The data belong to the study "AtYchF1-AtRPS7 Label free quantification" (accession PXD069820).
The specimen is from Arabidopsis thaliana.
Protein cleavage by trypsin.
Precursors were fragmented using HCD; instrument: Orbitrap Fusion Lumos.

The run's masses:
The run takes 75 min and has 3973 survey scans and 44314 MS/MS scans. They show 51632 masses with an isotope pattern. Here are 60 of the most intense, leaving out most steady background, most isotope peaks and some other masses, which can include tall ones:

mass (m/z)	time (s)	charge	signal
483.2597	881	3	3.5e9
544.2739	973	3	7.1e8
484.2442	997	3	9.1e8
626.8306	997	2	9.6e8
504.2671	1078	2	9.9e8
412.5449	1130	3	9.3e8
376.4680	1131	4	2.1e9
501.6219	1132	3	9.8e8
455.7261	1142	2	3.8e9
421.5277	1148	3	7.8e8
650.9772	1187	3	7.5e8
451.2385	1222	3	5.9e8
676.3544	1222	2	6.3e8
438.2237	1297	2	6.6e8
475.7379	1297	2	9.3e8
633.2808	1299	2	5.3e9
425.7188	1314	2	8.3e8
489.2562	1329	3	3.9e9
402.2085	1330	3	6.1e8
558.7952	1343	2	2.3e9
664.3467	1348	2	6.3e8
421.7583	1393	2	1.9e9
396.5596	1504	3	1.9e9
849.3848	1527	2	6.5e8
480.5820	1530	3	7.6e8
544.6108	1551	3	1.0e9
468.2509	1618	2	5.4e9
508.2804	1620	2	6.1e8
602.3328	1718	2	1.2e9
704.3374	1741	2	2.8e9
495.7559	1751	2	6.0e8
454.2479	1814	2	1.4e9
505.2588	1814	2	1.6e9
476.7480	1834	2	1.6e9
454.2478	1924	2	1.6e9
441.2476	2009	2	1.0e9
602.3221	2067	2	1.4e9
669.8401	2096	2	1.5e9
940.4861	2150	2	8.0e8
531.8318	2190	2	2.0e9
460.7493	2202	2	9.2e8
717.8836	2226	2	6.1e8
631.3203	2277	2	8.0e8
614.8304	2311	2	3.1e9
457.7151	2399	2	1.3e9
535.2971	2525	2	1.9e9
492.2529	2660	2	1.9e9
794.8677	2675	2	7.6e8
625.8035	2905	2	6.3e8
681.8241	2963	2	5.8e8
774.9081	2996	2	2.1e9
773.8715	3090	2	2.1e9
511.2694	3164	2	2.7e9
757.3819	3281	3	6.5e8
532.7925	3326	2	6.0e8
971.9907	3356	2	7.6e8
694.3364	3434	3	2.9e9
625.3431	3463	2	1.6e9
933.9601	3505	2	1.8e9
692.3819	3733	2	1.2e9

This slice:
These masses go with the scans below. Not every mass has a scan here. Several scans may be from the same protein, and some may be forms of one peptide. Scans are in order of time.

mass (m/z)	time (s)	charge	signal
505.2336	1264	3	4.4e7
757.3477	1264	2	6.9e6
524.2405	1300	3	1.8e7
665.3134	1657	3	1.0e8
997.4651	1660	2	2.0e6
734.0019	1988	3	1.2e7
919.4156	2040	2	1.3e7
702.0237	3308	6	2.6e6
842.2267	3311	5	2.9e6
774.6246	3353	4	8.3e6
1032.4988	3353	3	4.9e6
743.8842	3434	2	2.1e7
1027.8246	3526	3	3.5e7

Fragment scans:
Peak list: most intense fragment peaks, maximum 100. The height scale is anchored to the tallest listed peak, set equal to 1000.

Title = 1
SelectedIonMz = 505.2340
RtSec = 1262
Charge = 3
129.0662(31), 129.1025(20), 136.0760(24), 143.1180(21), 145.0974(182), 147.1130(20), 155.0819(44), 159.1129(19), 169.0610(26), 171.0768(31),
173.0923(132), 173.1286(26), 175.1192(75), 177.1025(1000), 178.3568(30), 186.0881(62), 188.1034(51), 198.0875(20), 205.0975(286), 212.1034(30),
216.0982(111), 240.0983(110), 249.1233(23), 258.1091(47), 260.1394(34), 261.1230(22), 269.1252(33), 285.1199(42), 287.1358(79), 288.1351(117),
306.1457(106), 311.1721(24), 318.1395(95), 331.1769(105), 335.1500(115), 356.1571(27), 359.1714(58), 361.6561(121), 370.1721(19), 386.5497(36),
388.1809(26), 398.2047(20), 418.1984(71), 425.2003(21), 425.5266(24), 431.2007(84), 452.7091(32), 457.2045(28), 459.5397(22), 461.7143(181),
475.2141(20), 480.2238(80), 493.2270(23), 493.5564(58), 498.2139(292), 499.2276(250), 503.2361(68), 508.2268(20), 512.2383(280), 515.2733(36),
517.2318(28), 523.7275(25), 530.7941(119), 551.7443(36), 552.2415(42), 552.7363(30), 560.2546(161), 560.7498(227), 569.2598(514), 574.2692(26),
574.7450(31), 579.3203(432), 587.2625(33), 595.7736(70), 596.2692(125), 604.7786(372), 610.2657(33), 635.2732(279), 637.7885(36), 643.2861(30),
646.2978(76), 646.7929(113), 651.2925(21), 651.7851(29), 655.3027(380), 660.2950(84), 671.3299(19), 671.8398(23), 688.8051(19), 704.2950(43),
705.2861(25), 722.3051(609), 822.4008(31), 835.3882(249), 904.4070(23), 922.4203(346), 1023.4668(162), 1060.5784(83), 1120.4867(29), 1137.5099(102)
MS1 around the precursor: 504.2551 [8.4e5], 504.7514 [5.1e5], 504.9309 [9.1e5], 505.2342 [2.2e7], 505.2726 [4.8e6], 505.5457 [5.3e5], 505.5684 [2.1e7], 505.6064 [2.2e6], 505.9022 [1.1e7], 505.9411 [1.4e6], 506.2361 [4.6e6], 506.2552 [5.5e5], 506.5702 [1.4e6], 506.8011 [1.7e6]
Candidate: GFTANTSLSHYC(+57.02)R [very high, 99%]
Protein: Ribulose bisphosphate carboxylase large chain (rbcL, O03042)
Fragment ions: 136.08 [imm Y], 145.10 [internal TA-CO], 155.08 [internal TA-H2O], 173.09 [internal TA], 175.12 [y1], 177.10 [a2], 186.09 [internal AN], 188.10 [internal NT-CO], 198.09 [internal NT-H2O], 205.10 [b2], 216.10 [internal NT], 249.12 [internal FT], 269.13 [internal TAN-H2O], 287.14 [internal TAN], 288.14 [b3-H2O], 306.15 [b3], 318.14 [y4²⁺], 335.15 [y2], 359.17 [b4-H2O], 361.66 [y5²⁺], 388.18 [internal TANT], 418.20 [y6²⁺], 452.71 [y7-H2O²⁺], 461.71 [y7²⁺], 498.21 [y3], 499.23 [prec-H2O³⁺], 503.24 [y8-H2O²⁺], 512.24 [y8²⁺], 560.25 [y9-H2O²⁺], 560.75 [y9-NH3²⁺], 569.26 [y9²⁺], 595.77 [y10-H2O²⁺], 596.27 [y10-NH3²⁺], 604.78 [y10²⁺], 635.27 [y4], 646.30 [y11-H2O²⁺], 646.79 [y11-NH3²⁺], 655.30 [y11²⁺], 704.30 [y5-H2O], 722.31 [y5], 835.39 [y6], 904.41 [y7-H2O], 922.42 [y7], 1023.47 [y8], 1120.49 [y9-NH3], 1137.51 [y9]

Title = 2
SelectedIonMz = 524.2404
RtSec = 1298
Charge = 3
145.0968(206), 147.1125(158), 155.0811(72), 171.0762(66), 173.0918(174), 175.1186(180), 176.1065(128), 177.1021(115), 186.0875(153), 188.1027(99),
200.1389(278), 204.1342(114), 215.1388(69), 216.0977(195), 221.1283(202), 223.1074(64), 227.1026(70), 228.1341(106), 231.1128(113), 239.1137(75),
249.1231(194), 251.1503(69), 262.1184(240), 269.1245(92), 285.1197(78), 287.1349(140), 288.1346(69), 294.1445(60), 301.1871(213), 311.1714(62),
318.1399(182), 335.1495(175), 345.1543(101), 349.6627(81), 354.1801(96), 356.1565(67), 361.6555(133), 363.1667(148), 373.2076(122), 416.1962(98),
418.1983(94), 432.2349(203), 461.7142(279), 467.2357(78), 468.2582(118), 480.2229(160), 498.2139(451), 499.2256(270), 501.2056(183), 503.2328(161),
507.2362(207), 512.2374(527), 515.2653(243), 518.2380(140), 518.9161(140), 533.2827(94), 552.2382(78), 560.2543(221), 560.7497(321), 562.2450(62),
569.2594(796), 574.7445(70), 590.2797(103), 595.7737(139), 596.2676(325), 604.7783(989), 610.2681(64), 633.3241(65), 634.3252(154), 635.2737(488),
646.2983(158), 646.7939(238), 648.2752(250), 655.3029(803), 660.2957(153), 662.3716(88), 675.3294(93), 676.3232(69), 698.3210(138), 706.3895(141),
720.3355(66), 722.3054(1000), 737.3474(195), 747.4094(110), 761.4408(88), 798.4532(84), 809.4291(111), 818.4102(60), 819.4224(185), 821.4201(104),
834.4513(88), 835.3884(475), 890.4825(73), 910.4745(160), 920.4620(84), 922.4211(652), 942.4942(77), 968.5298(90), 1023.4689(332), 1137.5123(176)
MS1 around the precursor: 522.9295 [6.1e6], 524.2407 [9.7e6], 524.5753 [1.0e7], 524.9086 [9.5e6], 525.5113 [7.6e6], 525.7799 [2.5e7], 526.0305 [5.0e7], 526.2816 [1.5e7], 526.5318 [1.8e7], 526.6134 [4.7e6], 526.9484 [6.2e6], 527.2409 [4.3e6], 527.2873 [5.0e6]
Relative to scan 1, this peptide measures about 57.02 Da heavier. Recurring here: that scan's y7, y7²⁺, y8, y8²⁺, y9, y9²⁺, y10²⁺ and y11²⁺. Moved by the same mass: scan 1's b2 to 262.12 (b3 here), b3 to 363.17 (b4 here).
Candidate: GGFTANTSLSHYC(+57.02)R [very high, 99%]
Protein: Ribulose bisphosphate carboxylase large chain (rbcL, O03042)
Fragment ions: 145.10 [internal TA-CO], 155.08 [internal TA-H2O], 173.09 [internal TA], 175.12 [y1], 186.09 [internal AN], 188.10 [internal NT-CO], 216.10 [internal NT], 221.13 [internal FT-CO], 231.11 [internal FT-H2O], 249.12 [internal FT], 262.12 [b3], 269.12 [internal TAN-H2O], 287.13 [internal TAN], 318.14 [y4²⁺], 335.15 [y2], 345.15 [b4-H2O], 361.66 [y5²⁺], 363.17 [b4], 416.20 [b5-H2O], 418.20 [y6²⁺], 461.71 [y7²⁺], 498.21 [y3], 503.23 [y8-H2O²⁺], 512.24 [y8²⁺], 518.24 [prec-H2O³⁺], 560.25 [y9-H2O²⁺], 560.75 [y9-NH3²⁺], 569.26 [y9²⁺], 595.77 [y10-H2O²⁺], 596.27 [y10-NH3²⁺], 604.78 [y10²⁺], 610.27 [b12-NH3²⁺], 635.27 [y4], 646.30 [y11-H2O²⁺], 646.79 [y11-NH3²⁺], 655.30 [y11²⁺], 722.31 [y5], 835.39 [y6], 922.42 [y7], 1023.47 [y8], 1137.51 [y9]

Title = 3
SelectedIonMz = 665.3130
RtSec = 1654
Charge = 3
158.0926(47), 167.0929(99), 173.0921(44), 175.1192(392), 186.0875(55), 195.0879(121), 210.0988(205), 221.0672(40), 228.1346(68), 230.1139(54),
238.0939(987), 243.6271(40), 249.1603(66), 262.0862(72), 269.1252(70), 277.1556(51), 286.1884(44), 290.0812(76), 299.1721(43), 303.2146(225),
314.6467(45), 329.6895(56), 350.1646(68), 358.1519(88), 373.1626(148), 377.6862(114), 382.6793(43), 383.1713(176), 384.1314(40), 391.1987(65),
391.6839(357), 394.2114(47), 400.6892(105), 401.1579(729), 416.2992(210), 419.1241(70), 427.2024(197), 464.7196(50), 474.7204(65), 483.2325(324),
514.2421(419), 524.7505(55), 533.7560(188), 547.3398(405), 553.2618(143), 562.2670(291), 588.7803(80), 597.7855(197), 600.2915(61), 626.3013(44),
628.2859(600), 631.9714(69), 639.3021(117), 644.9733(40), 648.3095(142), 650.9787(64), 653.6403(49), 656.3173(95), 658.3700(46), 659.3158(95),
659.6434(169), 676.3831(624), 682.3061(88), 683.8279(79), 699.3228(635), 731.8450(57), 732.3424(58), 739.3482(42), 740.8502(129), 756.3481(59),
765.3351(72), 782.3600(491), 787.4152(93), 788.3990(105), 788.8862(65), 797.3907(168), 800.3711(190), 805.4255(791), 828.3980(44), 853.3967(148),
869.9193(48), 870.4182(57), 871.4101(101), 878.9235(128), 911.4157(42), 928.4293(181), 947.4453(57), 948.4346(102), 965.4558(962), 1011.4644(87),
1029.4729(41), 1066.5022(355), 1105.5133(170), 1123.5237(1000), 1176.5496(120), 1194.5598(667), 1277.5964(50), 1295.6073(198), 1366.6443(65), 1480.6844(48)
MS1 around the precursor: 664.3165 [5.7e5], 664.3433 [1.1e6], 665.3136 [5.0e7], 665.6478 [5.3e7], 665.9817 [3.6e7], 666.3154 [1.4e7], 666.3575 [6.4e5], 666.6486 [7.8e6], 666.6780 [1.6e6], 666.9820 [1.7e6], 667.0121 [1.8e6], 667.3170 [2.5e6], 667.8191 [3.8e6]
Candidate: (+43.01)-GHYLNATAGTC(+57.02)EEMIKR [low, 45%]; (+43.01)-GHYLNATAGTC(+57.02)EEMLKR [low, 45%]
Leucine and isoleucine cannot be told apart here.
Protein: Ribulose bisphosphate carboxylase large chain (rbcL, O03042) (or a close relative)
Fragment ions (first sequence): 158.09 [y1-NH3], 173.09 [internal AT], 175.12 [y1], 186.09 [internal NA], 210.10 [a2], 228.13 [internal LN], 230.11 [internal TAG], 238.09 [b2], 249.16 [internal YL-CO], 262.09 [internal TC(+57.02)], 277.16 [internal YL], 286.19 [y2-NH3], 290.08 [internal C(+57.02)E], 299.17 [internal LNA], 303.21 [y2], 314.65 [b5²⁺], 329.69 [y5-H2O²⁺], 350.16 [b6²⁺], 373.16 [a3], 391.20 [internal YLN], 391.68 [b7-H2O²⁺], 394.21 [y6-H2O²⁺], 400.69 [b7²⁺], 401.16 [b3], 416.30 [y3], 419.12 [internal C(+57.02)EE], 427.20 [b8-H2O²⁺], 464.72 [b9²⁺], 474.72 [y7-NH3²⁺], 483.23 [y7²⁺], 514.24 [b4], 524.75 [y8-H2O²⁺], 533.76 [y8²⁺], 547.34 [y4], 553.26 [y9-H2O²⁺], 562.27 [y9²⁺], 588.78 [y10-H2O²⁺], 597.79 [y10²⁺], 600.29 [a5], 628.29 [b5], 631.97 [y16³⁺], 639.30 [y11-H2O²⁺], 648.31 [y11²⁺], 658.37 [y5-H2O], 659.32 [prec-H2O³⁺], 659.64 [prec-NH3³⁺], 676.38 [y5], 683.83 [y12²⁺], 699.32 [b6], 731.85 [y13-H2O²⁺], 732.34 [y13-NH3²⁺], 740.85 [y13²⁺], 782.36 [b7-H2O], 787.42 [y6-H2O], 788.40 [y6-NH3], 797.39 [y14²⁺], 800.37 [b7], 805.43 [y6], 853.40 [b8-H2O], 869.92 [y15-H2O²⁺], 870.42 [y15-NH3²⁺], 871.41 [b8], 878.92 [y15²⁺], 928.43 [b9], 947.45 [y16²⁺], 948.43 [y7-NH3], 965.46 [y7], 1011.46 [b10-H2O], 1029.47 [b10], 1066.50 [y8], 1105.51 [y9-H2O], 1123.52 [y9], 1176.55 [y10-H2O], 1194.56 [y10], 1277.60 [y11-H2O], 1295.61 [y11], 1366.64 [y12], 1480.68 [y13]

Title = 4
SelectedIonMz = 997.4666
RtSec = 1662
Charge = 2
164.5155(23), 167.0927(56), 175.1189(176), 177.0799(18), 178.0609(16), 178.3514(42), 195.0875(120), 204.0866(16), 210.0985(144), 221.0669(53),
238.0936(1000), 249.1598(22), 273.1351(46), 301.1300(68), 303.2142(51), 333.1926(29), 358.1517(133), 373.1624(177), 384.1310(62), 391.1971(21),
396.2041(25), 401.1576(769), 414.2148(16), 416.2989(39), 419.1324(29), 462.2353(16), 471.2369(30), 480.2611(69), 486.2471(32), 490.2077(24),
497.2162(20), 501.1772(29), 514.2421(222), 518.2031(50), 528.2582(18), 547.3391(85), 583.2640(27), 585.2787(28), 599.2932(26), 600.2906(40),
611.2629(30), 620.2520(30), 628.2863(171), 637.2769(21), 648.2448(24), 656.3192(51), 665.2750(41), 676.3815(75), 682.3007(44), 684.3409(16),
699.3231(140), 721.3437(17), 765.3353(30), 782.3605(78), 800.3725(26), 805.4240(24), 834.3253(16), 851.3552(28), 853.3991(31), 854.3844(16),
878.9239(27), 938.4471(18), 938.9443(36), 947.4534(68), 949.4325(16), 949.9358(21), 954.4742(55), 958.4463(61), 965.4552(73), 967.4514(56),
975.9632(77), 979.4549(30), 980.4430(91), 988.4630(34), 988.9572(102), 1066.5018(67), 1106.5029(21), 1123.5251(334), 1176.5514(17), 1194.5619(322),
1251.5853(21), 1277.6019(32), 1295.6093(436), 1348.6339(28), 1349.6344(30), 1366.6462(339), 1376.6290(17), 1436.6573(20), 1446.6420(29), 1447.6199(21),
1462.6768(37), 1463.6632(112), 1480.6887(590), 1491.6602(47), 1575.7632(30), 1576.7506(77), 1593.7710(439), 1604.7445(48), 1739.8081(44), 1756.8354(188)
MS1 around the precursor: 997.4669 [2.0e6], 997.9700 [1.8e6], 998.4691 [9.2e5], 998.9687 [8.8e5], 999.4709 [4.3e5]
Candidate: (+43.01)-GHYLNATAGTC(+57.02)EEMIKR [low, 45%]; (+43.01)-GHYLNATAGTC(+57.02)EEMLKR [low, 45%]
Leucine and isoleucine cannot be told apart here.
Protein: Ribulose bisphosphate carboxylase large chain (rbcL, O03042) (or a close relative)
Fragment ions (first sequence): 175.12 [y1], 210.10 [a2], 238.09 [b2], 273.14 [internal HY-CO], 301.13 [internal HY], 303.21 [y2], 373.16 [a3], 391.20 [internal YLN], 401.16 [b3], 414.21 [internal HYL], 416.30 [y3], 462.24 [internal YLNA], 486.25 [a4], 514.24 [b4], 528.26 [internal HYLN], 547.34 [y4], 600.29 [a5], 611.26 [b5-NH3], 628.29 [b5], 676.38 [y5], 682.30 [b6-NH3], 699.32 [b6], 782.36 [b7-H2O], 800.37 [b7], 805.42 [y6], 853.40 [b8-H2O], 854.38 [b8-NH3], 878.92 [y15²⁺], 938.45 [y16-H2O²⁺], 938.94 [y16-NH3²⁺], 947.45 [y16²⁺], 965.46 [y7], 988.46 [prec-H2O²⁺], 988.96 [prec-NH3²⁺], 1066.50 [y8], 1106.50 [y9-NH3], 1123.53 [y9], 1176.55 [y10-H2O], 1194.56 [y10], 1277.60 [y11-H2O], 1295.61 [y11], 1348.63 [y12-H2O], 1349.63 [y12-H2O isotope], 1366.65 [y12], 1462.68 [y13-H2O], 1463.66 [y13-NH3], 1480.69 [y13], 1575.76 [y14-H2O], 1576.75 [y14-NH3], 1593.77 [y14], 1739.81 [y15-NH3], 1756.84 [y15]

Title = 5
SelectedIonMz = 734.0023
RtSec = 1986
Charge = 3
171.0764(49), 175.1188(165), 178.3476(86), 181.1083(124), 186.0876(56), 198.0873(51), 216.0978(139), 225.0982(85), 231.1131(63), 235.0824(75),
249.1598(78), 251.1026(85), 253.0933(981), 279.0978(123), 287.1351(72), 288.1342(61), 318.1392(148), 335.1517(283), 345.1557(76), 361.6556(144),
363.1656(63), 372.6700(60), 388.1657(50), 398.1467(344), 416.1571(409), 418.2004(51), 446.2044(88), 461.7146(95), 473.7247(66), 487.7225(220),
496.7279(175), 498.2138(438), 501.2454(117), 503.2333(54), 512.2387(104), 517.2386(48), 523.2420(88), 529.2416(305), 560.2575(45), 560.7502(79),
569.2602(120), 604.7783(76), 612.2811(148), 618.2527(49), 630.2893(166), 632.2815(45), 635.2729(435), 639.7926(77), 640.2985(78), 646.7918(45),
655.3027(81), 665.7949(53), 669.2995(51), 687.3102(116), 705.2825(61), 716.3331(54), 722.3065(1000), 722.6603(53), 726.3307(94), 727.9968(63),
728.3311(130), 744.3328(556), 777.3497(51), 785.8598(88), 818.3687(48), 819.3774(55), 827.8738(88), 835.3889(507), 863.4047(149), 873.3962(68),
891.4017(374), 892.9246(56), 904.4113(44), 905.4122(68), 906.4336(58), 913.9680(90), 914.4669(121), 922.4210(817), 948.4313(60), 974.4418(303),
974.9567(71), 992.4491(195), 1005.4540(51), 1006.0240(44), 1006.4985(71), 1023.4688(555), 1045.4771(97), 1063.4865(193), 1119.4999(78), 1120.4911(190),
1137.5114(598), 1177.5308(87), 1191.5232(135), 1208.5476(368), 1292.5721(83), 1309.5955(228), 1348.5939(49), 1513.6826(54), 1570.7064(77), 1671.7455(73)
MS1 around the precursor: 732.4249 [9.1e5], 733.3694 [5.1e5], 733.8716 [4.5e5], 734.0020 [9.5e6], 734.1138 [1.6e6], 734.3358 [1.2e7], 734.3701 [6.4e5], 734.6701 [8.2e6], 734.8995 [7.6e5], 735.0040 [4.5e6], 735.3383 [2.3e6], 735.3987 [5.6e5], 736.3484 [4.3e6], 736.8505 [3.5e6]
Against scan 2, this peptide measures about 629.29 Da heavier. Shared peaks include that scan's y7, y7²⁺, y8, y8²⁺, y9, y9²⁺, y10²⁺ and y11²⁺. Shifted by that mass: scan 2's b3 to 891.40 (b8 here), b4 to 992.45 (b9 here).
Candidate: HDYLTGGFTANTSLSHYC(+57.02)R [very high, 99%]
Protein: Ribulose bisphosphate carboxylase large chain (rbcL, O03042)
Fragment ions: 175.12 [y1], 186.09 [internal AN], 198.09 [internal NT-H2O], 216.10 [internal NT], 225.10 [a2], 235.08 [b2-H2O], 251.10 [internal DY-CO], 253.09 [b2], 279.10 [internal DY], 287.14 [internal TAN], 318.14 [y4²⁺], 335.15 [y2], 361.66 [y5²⁺], 363.17 [internal TGGF], 372.67 [b7²⁺], 388.17 [a3], 398.15 [b3-H2O], 416.16 [b3], 418.20 [y6²⁺], 446.20 [b8²⁺], 461.71 [y7²⁺], 487.72 [b9-H2O²⁺], 496.73 [b9²⁺], 498.21 [y3], 501.25 [a4], 503.23 [y8-H2O²⁺], 512.24 [y8²⁺], 523.24 [b10-H2O²⁺], 529.24 [b4], 560.26 [y9-H2O²⁺], 560.75 [y9-NH3²⁺], 569.26 [y9²⁺], 604.78 [y10²⁺], 612.28 [b5-H2O], 618.25 [y4-NH3], 630.29 [b5], 635.27 [y4], 639.79 [b12²⁺], 640.30 [b12²⁺ isotope], 646.79 [y11-NH3²⁺], 655.30 [y11²⁺], 669.30 [b6-H2O], 687.31 [b6], 705.28 [y5-NH3], 716.33 [a7], 722.31 [y5], 728.00 [prec-H2O³⁺], 728.33 [prec-NH3³⁺], 744.33 [b7], 777.35 [y14-NH3²⁺], 785.86 [y14²⁺], 818.37 [y6-NH3], 827.87 [y15-NH3²⁺], 835.39 [y6], 863.40 [a8], 873.40 [b8-H2O], 891.40 [b8], 892.92 [y16²⁺], 904.41 [y7-H2O], 922.42 [y7], 992.45 [b9], 1005.45 [y8-H2O], 1023.47 [y8], 1045.48 [b10-H2O], 1063.49 [b10], 1119.50 [y9-H2O], 1120.49 [y9-NH3], 1137.51 [y9], 1177.53 [b11], 1191.52 [y10-NH3], 1208.55 [y10], 1292.57 [y11-NH3], 1309.60 [y11], 1348.59 [b13-NH3], 1513.68 [y13], 1570.71 [y14], 1671.75 [y15]

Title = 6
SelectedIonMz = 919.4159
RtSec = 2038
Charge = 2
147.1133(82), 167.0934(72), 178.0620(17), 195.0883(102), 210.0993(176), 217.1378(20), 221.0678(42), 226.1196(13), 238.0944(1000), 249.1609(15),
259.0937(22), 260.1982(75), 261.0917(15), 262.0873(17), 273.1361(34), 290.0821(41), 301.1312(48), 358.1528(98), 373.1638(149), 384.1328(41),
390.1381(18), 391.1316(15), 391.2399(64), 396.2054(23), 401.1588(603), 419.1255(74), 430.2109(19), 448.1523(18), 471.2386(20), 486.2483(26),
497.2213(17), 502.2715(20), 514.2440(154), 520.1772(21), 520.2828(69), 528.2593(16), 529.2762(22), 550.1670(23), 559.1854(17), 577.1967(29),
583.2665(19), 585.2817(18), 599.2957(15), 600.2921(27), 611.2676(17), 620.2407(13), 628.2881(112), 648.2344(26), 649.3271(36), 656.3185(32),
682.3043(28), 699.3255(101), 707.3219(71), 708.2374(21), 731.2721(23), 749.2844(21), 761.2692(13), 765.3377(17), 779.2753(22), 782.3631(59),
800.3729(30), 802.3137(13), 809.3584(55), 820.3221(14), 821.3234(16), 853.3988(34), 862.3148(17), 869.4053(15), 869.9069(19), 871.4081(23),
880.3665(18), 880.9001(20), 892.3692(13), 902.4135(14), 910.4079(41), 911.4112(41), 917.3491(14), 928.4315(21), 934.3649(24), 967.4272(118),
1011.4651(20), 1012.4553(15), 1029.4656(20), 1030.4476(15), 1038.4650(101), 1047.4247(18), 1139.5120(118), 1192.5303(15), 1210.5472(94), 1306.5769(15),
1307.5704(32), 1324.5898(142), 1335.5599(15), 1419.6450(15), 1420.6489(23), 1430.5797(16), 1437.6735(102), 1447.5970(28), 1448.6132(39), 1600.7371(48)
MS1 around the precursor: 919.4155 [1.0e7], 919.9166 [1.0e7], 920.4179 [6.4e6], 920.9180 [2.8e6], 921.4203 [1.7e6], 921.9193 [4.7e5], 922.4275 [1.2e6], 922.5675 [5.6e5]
Candidate: (+43.01)-GHYLNATAGTC(+57.02)EEMIK [low, 45%]; (+43.01)-GHYLNATAGTC(+57.02)EEMLK [low, 45%]
Leucine and isoleucine cannot be told apart here.
Protein: Ribulose bisphosphate carboxylase large chain (rbcL, O03042) (or a close relative)
Fragment ions (first sequence): 147.11 [y1], 210.10 [a2], 238.09 [b2], 259.09 [internal EE], 260.20 [y2], 261.09 [internal EM], 262.09 [internal TC(+57.02)], 273.14 [internal HY-CO], 290.08 [internal C(+57.02)E], 301.13 [internal HY], 373.16 [a3], 390.14 [internal EEM], 391.13 [internal TC(+57.02)E], 391.24 [y3], 401.16 [b3], 419.13 [internal C(+57.02)EE], 448.15 [internal GTC(+57.02)E], 486.25 [a4], 502.27 [y4-H2O], 514.24 [b4], 520.18 [internal TC(+57.02)EE], 520.28 [y4], 528.26 [internal HYLN], 550.17 [internal C(+57.02)EEM], 600.29 [a5], 628.29 [b5], 649.33 [y5], 682.30 [b6-NH3], 699.33 [b6], 782.36 [b7-H2O], 800.37 [b7], 809.36 [y6], 853.40 [b8-H2O], 869.41 [y15²⁺], 869.91 [y15²⁺ isotope], 871.41 [b8], 910.41 [y7], 911.41 [b9-NH3], 928.43 [b9], 967.43 [y8], 1011.47 [b10-H2O], 1012.46 [b10-NH3], 1038.47 [y9], 1139.51 [y10], 1192.53 [y11-H2O], 1210.55 [y11], 1306.58 [y12-H2O], 1307.57 [y12-NH3], 1324.59 [y12], 1420.65 [y13-NH3], 1430.58 [b13-NH3], 1437.67 [y13], 1447.60 [b13], 1600.74 [y14]

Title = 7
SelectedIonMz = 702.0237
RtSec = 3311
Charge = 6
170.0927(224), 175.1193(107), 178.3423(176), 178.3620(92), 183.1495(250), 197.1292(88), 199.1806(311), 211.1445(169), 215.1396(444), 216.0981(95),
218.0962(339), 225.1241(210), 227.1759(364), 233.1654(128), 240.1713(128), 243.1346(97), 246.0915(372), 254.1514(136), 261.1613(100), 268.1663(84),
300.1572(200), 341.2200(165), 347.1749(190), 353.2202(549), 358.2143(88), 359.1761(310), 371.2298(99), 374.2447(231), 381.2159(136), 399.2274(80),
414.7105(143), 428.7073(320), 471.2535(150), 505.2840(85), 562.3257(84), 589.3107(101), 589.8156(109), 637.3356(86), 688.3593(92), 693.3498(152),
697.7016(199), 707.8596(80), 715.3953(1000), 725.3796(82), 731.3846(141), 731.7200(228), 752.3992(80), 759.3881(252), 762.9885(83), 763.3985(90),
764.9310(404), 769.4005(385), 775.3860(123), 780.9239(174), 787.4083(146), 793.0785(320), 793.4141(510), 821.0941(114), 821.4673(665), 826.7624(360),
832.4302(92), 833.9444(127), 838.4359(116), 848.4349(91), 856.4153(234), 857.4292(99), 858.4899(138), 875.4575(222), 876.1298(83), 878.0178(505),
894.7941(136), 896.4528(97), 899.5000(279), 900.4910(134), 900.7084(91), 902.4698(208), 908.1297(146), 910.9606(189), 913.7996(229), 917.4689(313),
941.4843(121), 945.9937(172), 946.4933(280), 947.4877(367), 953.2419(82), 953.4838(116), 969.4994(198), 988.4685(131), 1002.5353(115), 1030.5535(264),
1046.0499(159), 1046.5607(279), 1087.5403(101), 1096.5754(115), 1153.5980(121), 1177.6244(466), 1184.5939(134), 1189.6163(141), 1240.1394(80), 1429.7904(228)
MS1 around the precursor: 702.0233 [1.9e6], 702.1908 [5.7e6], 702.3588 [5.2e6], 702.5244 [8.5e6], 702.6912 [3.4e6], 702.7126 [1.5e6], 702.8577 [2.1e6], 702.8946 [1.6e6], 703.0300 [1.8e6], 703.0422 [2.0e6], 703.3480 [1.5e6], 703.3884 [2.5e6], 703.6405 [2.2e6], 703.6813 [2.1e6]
Candidate: ELGVPIVMHDYLTGGFTANTSLSHYC(+57.02)RDNGLLLHIHR [very high, 99%]
Protein: Ribulose bisphosphate carboxylase large chain (rbcL, O03042)
Fragment ions: 175.12 [y1], 215.14 [a2], 225.12 [b2-H2O], 243.13 [b2], 254.15 [internal GVP], 300.16 [b3], 381.22 [b4-H2O], 399.23 [b4], 562.33 [y4], 693.35 [internal PIVMHD], 697.70 [y17³⁺], 731.38 [y18³⁺], 731.72 [y18³⁺ isotope], 752.40 [y12²⁺], 763.40 [b14²⁺], 769.40 [y19³⁺], 793.08 [y20³⁺], 793.41 [y20³⁺ isotope], 821.47 [b8-H2O], 826.76 [y21³⁺], 833.94 [y13²⁺], 894.79 [y23³⁺], 902.47 [y14²⁺], 913.80 [y24³⁺], 945.99 [y15²⁺], 946.49 [y15²⁺ isotope], 947.49 [y25³⁺], 1002.54 [y16²⁺], 1046.05 [y17²⁺], 1046.56 [y17²⁺ isotope], 1096.58 [y18²⁺], 1153.60 [y19²⁺]

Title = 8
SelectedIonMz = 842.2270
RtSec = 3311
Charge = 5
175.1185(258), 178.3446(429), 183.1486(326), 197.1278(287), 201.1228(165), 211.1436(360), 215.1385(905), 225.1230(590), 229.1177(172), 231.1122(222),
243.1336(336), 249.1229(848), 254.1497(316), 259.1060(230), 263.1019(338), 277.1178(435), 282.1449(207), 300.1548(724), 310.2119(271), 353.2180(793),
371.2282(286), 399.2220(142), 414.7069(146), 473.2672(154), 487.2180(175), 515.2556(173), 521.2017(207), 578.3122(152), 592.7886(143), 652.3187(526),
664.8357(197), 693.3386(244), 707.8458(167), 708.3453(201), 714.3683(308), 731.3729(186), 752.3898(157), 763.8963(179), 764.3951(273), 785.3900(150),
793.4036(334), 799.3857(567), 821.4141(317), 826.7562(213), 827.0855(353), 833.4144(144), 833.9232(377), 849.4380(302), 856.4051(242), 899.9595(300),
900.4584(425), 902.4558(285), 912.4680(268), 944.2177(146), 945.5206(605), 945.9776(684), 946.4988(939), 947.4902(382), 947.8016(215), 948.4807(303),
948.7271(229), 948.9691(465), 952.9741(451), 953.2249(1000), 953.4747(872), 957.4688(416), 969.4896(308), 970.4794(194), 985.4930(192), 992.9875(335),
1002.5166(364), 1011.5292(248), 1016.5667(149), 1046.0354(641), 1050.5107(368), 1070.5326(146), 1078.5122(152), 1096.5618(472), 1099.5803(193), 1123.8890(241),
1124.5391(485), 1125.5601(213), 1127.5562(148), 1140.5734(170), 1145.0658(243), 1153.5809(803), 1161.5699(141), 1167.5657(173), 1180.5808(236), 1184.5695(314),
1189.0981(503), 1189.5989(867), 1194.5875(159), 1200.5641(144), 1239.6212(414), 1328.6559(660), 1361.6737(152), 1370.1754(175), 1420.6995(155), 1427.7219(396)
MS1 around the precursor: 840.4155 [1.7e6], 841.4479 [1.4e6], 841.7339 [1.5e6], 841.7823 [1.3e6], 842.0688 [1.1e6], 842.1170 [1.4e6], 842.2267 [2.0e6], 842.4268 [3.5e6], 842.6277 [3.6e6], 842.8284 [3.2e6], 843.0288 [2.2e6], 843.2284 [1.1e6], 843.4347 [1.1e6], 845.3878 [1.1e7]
Same neutral mass as scan 7, in a different charge state and at about the same time. Shared peaks include scan 7's y14²⁺, y15²⁺, y16²⁺, y17²⁺, y18²⁺, y18³⁺, y19²⁺ and y21³⁺.
Candidate: ELGVPIVMHDYLTGGFTANTSLSHYC(+57.02)RDNGLLLHIHR [high, 90%]
Protein: Ribulose bisphosphate carboxylase large chain (rbcL, O03042)
Fragment ions: 175.12 [y1], 215.14 [a2], 225.12 [b2-H2O], 243.13 [b2], 254.15 [internal GVP], 282.14 [b3-H2O], 300.15 [b3], 310.21 [internal VPI], 371.23 [a4], 399.22 [b4], 578.31 [internal PIVMH], 693.34 [internal PIVMHD], 731.37 [y18³⁺], 826.76 [y21³⁺], 827.09 [y21³⁺ isotope], 833.92 [y13²⁺], 902.46 [y14²⁺], 945.98 [y15²⁺], 1002.52 [y16²⁺], 1046.04 [y17²⁺], 1050.51 [b20-NH3²⁺], 1096.56 [y18²⁺], 1145.07 [y19-NH3²⁺], 1153.58 [y19²⁺], 1180.58 [y20-NH3²⁺], 1189.10 [y20²⁺], 1189.60 [y20²⁺ isotope], 1239.62 [y21²⁺], 1361.67 [y24-NH3²⁺], 1370.18 [y24²⁺], 1420.70 [y25²⁺]
Probably co-isolated: EFFDADTGNVVSTEVIFHENPR (3+), giving 277.12 [b2], 515.26 [y4], 652.32 [y5], 799.39 [y6], 912.47 [y7], 1011.53 [y8], 1140.57 [y9], 1328.66 [y11], 1427.72 [y12]

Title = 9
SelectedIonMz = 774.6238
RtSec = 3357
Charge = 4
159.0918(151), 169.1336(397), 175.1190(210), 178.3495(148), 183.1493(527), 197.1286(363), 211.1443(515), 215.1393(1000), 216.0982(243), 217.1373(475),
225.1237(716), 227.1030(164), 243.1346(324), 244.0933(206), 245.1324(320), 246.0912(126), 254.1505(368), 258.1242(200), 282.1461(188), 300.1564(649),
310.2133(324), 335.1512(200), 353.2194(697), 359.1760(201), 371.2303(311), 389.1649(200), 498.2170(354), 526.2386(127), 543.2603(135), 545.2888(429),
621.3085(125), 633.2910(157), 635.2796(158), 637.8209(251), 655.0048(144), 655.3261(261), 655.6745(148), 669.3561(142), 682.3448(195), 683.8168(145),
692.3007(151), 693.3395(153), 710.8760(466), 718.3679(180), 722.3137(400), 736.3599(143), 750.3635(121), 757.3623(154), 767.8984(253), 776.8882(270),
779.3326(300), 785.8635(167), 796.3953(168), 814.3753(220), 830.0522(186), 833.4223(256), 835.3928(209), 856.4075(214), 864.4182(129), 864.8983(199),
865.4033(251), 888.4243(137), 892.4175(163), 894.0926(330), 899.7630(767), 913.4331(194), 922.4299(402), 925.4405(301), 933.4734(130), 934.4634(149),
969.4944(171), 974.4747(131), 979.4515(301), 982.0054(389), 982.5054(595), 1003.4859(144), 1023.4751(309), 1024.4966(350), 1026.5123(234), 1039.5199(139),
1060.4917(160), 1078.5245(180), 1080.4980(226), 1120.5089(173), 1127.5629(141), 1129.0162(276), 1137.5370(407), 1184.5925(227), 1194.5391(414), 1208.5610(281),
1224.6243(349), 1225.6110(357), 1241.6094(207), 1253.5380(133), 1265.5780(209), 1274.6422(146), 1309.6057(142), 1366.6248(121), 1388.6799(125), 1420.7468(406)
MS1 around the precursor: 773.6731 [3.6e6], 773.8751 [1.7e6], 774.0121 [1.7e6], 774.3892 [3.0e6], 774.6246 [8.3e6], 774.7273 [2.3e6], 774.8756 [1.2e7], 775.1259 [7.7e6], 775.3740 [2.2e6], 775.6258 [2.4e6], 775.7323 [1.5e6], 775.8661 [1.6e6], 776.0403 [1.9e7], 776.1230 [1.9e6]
Compared with scan 5, the neutral mass is about 895.48 Da heavier. The peaks in common include scan 5's y1, y2 and y3.
Candidate: ELGVPIVMHDYLTGGFTANTSLSH(+57.02)YC(+57.02)R [low, 60%]
Protein: Ribulose bisphosphate carboxylase large chain (rbcL, O03042), if the peptide is right
Fragment ions: 175.12 [y1], 215.14 [a2], 216.10 [internal TGG], 225.12 [b2-H2O], 243.13 [b2], 254.15 [internal GVP], 282.15 [b3-H2O], 300.16 [b3], 310.21 [internal VPI], 335.15 [y2], 498.22 [y3], 633.29 [y10²⁺], 683.82 [y11²⁺], 692.30 [y4], 693.34 [internal PIVMHD], 779.33 [y5], 785.86 [y13²⁺], 814.38 [y14²⁺], 864.90 [y15²⁺], 865.40 [y15²⁺ isotope], 892.42 [y6], 899.76 [y23³⁺], 974.47 [b26³⁺], 979.45 [y7], 1060.49 [y18²⁺], 1080.50 [y8], 1120.51 [y19-NH3²⁺], 1129.02 [y19²⁺], 1194.54 [y9], 1265.58 [y10], 1366.62 [y11]

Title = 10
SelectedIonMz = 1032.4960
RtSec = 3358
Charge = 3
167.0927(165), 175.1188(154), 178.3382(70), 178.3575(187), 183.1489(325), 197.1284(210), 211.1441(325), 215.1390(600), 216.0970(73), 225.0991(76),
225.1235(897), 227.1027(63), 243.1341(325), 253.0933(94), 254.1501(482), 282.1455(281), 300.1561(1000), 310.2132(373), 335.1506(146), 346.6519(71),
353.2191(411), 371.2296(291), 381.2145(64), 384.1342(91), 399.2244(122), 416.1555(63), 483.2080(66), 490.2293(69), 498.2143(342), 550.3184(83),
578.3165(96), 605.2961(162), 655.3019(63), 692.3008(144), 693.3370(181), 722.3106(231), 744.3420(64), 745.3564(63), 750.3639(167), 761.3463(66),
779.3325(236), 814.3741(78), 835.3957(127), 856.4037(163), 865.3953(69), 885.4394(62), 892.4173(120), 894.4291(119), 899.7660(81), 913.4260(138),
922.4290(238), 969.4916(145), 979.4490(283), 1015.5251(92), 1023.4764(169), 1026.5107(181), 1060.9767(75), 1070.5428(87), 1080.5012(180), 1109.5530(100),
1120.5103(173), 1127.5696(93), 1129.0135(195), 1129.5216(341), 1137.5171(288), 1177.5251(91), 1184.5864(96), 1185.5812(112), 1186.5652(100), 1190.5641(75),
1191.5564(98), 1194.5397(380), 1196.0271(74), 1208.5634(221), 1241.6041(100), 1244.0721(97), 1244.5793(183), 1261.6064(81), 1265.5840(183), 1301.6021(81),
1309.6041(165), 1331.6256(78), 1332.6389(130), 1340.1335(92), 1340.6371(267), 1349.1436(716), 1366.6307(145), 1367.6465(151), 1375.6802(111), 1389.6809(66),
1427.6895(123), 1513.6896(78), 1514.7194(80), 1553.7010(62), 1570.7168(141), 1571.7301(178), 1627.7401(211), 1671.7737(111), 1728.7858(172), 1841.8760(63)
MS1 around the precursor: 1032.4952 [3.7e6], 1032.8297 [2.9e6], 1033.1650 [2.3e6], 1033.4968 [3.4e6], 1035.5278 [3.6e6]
Relative to scan 5, this peptide measures about 895.48 Da heavier. Shared peaks include scan 5's y1, y2 and y3.
Candidate: ELGVPIVMHDYLTGGFTANTSLSH(+57.02)YC(+57.02)R [high, 90%]
Protein: Ribulose bisphosphate carboxylase large chain (rbcL, O03042)
Fragment ions: 175.12 [y1], 183.15 [internal PI-CO], 197.13 [internal VP], 211.14 [internal PI], 215.14 [a2], 225.10 [internal HD-CO], 225.12 [b2-H2O], 243.13 [b2], 253.09 [internal HD], 254.15 [internal GVP], 282.15 [b3-H2O], 300.16 [b3], 310.21 [internal VPI], 335.15 [y2], 346.65 [y4²⁺], 371.23 [a4], 381.21 [b4-H2O], 384.13 [internal MHD], 399.22 [b4], 483.21 [internal VMHD], 490.23 [y7²⁺], 498.21 [y3], 578.32 [internal PIVMH], 692.30 [y4], 779.33 [y5], 814.37 [y14²⁺], 892.42 [y6], 979.45 [y7], 1026.51 [prec-H2O³⁺], 1080.50 [y8], 1120.51 [y19-NH3²⁺], 1129.01 [y19²⁺], 1129.52 [y19²⁺ isotope], 1177.53 [y9-NH3], 1194.54 [y9], 1244.07 [y21²⁺], 1244.58 [y21²⁺ isotope], 1265.58 [y10], 1340.13 [y23-H2O²⁺], 1340.64 [y23-NH3²⁺], 1349.14 [y23²⁺], 1366.63 [y11], 1389.68 [y24-H2O²⁺], 1513.69 [y12], 1553.70 [y13-NH3], 1570.72 [y13], 1571.73 [y13 isotope], 1627.74 [y14], 1728.79 [y15], 1841.88 [y16]

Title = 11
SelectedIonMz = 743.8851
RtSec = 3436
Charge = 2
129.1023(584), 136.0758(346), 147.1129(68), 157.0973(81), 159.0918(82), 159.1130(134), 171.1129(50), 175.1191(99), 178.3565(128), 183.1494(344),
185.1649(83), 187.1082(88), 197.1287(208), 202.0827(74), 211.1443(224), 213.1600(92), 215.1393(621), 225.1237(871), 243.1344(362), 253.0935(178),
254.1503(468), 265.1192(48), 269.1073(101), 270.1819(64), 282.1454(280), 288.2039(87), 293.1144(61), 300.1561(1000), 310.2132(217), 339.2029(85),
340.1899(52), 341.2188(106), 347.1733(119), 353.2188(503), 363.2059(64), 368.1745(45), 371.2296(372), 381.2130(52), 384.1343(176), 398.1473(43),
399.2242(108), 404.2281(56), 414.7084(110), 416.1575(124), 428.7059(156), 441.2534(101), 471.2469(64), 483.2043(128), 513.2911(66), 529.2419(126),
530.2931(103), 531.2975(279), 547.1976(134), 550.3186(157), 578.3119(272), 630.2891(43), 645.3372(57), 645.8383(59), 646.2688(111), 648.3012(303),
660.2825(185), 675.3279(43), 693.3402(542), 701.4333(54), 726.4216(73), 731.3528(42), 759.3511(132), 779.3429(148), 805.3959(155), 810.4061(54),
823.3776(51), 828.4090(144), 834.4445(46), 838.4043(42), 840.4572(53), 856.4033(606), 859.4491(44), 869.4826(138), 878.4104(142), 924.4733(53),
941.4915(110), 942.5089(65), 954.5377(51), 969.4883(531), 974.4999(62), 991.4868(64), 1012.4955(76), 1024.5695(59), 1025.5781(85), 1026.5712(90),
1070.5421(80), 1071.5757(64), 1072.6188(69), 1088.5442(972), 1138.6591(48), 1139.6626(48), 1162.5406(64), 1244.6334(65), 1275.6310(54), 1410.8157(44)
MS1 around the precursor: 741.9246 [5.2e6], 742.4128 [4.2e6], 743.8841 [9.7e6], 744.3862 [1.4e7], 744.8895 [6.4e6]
Against scan 10, this peptide measures about 1608.71 Da lighter. The peaks in common include scan 10's b2, b3 and b4.
Candidate: ELGVPIVMHDYLT [very high, 99%]
Protein: Ribulose bisphosphate carboxylase large chain (rbcL, O03042)
Fragment ions: 136.08 [imm Y], 215.14 [a2], 225.12 [b2-H2O], 243.13 [b2], 254.15 [internal GVP], 270.18 [internal LGV], 282.15 [b3-H2O], 300.16 [b3], 310.21 [internal VPI], 368.17 [internal VMH], 371.23 [a4], 381.21 [b4-H2O], 384.13 [internal MHD], 399.22 [b4], 416.16 [internal HDY], 441.25 [internal PIVM], 483.20 [internal VMHD], 529.24 [internal HDYL], 547.20 [internal MHDY], 578.31 [internal PIVMH], 630.29 [y5-H2O], 648.30 [y5], 693.34 [internal PIVMHD], 779.34 [y6], 878.41 [y7], 991.49 [y8], 1070.54 [y9-H2O], 1088.54 [y9], 1244.63 [y11]

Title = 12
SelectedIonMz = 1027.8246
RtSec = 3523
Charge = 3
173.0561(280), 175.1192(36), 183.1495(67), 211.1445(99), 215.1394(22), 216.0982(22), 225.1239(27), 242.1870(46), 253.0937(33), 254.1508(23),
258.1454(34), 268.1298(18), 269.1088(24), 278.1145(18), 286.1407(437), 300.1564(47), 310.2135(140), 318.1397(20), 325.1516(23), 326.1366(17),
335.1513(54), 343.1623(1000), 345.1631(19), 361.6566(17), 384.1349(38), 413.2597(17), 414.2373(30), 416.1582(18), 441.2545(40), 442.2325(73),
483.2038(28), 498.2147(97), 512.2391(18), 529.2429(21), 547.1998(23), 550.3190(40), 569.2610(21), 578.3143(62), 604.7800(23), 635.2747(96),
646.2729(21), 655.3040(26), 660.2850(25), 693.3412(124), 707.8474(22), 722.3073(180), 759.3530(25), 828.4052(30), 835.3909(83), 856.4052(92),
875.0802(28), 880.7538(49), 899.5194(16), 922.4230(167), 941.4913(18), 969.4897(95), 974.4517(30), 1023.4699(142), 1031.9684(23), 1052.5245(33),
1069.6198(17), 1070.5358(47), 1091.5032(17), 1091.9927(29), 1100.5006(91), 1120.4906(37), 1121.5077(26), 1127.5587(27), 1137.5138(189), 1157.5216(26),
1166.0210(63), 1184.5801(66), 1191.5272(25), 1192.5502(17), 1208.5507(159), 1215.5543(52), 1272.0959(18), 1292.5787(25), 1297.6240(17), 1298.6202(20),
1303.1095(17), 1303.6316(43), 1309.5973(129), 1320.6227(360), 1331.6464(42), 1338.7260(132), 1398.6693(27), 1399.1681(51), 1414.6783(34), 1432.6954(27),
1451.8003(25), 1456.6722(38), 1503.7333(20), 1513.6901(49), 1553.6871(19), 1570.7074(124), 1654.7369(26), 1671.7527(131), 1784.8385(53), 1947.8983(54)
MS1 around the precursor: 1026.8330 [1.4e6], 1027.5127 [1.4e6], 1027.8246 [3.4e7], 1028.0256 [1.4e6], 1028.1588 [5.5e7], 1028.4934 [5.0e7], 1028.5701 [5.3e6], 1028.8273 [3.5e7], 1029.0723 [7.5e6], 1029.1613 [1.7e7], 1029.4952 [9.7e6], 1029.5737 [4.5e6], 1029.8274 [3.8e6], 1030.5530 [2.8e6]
Compared with scan 10, this peptide measures about 14.01 Da lighter. Recurring here: scan 10's y1, y2 and y3. Shifted by that mass: that scan's b3 to 286.14 (b2 here).
Candidate: (+43.01)-ELGVPIVMHDYLTGGFTANTSLSHYC(+57.02)R [high, 90%]
Protein: Ribulose bisphosphate carboxylase large chain (rbcL, O03042)
Fragment ions: 173.06 [b1], 175.12 [y1], 183.15 [internal PI-CO], 211.14 [internal PI], 215.14 [internal LT], 216.10 [internal NT], 253.09 [internal HD], 254.15 [internal GVP], 258.15 [a2], 268.13 [b2-H2O], 269.11 [internal MH], 286.14 [b2], 310.21 [internal VPI], 318.14 [y4²⁺], 325.15 [b3-H2O], 335.15 [y2], 343.16 [b3], 361.66 [y5²⁺], 384.13 [internal MHD], 414.24 [a4], 416.16 [internal HDY], 441.25 [internal PIVM], 442.23 [b4], 483.20 [internal VMHD], 498.21 [y3], 512.24 [y8²⁺], 529.24 [internal HDYL], 547.20 [internal MHDY], 569.26 [y9²⁺], 578.31 [internal PIVMH], 604.78 [y10²⁺], 635.27 [y4], 655.30 [y11²⁺], 693.34 [internal PIVMHD], 722.31 [y5], 835.39 [y6], 922.42 [y7], 974.45 [y17²⁺], 1023.47 [y8], 1031.97 [y18²⁺], 1091.50 [y19-H2O²⁺], 1091.99 [y19-NH3²⁺], 1100.50 [y19²⁺], 1120.49 [y9-NH3], 1137.51 [y9], 1166.02 [y20²⁺], 1191.53 [y10-NH3], 1208.55 [y10], 1215.55 [y21²⁺], 1272.10 [y22²⁺], 1292.58 [y11-NH3], 1297.62 [b11], 1298.62 [b11 isotope], 1309.60 [y11], 1320.62 [y23²⁺], 1398.67 [y25²⁺], 1399.17 [y25²⁺ isotope], 1456.67 [y12], 1513.69 [y13], 1553.69 [y14-NH3], 1570.71 [y14], 1654.74 [y15-NH3], 1671.75 [y15], 1784.84 [y16], 1947.90 [y17]

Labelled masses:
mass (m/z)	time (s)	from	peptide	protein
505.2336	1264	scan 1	GFTANTSLSHYC(+57.02)R	rbcL
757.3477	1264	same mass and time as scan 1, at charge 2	GFTANTSLSHYC(+57.02)R	rbcL
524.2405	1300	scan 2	GGFTANTSLSHYC(+57.02)R	rbcL
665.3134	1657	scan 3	(+43.01)-GHYLNATAGTC(+57.02)EEMIKR (I or L uncertain)	rbcL (or a close relative)
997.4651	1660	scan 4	(+43.01)-GHYLNATAGTC(+57.02)EEMIKR (I or L uncertain)	rbcL (or a close relative)
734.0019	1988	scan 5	HDYLTGGFTANTSLSHYC(+57.02)R	rbcL
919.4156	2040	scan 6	(+43.01)-GHYLNATAGTC(+57.02)EEMIK (I or L uncertain)	rbcL (or a close relative)
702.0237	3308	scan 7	ELGVPIVMHDYLTGGFTANTSLSHYC(+57.02)RDNGLLLHIHR	rbcL
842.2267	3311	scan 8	ELGVPIVMHDYLTGGFTANTSLSHYC(+57.02)RDNGLLLHIHR	rbcL
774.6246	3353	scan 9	ELGVPIVMHDYLTGGFTANTSLSH(+57.02)YC(+57.02)R (uncertain)	rbcL, if the peptide is right
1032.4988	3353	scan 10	ELGVPIVMHDYLTGGFTANTSLSH(+57.02)YC(+57.02)R	rbcL
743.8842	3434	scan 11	ELGVPIVMHDYLT	rbcL
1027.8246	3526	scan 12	(+43.01)-ELGVPIVMHDYLTGGFTANTSLSHYC(+57.02)R	rbcL

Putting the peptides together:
- Scans 1, 2, 3, 4, 5, 6, 7, 8, 10, 11 and 12: 8 peptides of Ribulose bisphosphate carboxylase large chain (rbcL, O03042). These scans cover residues 237-253 and 259-295 of its 479 residues. 2 of the peptides could also come from a close relative. Scan 9 may belong here too.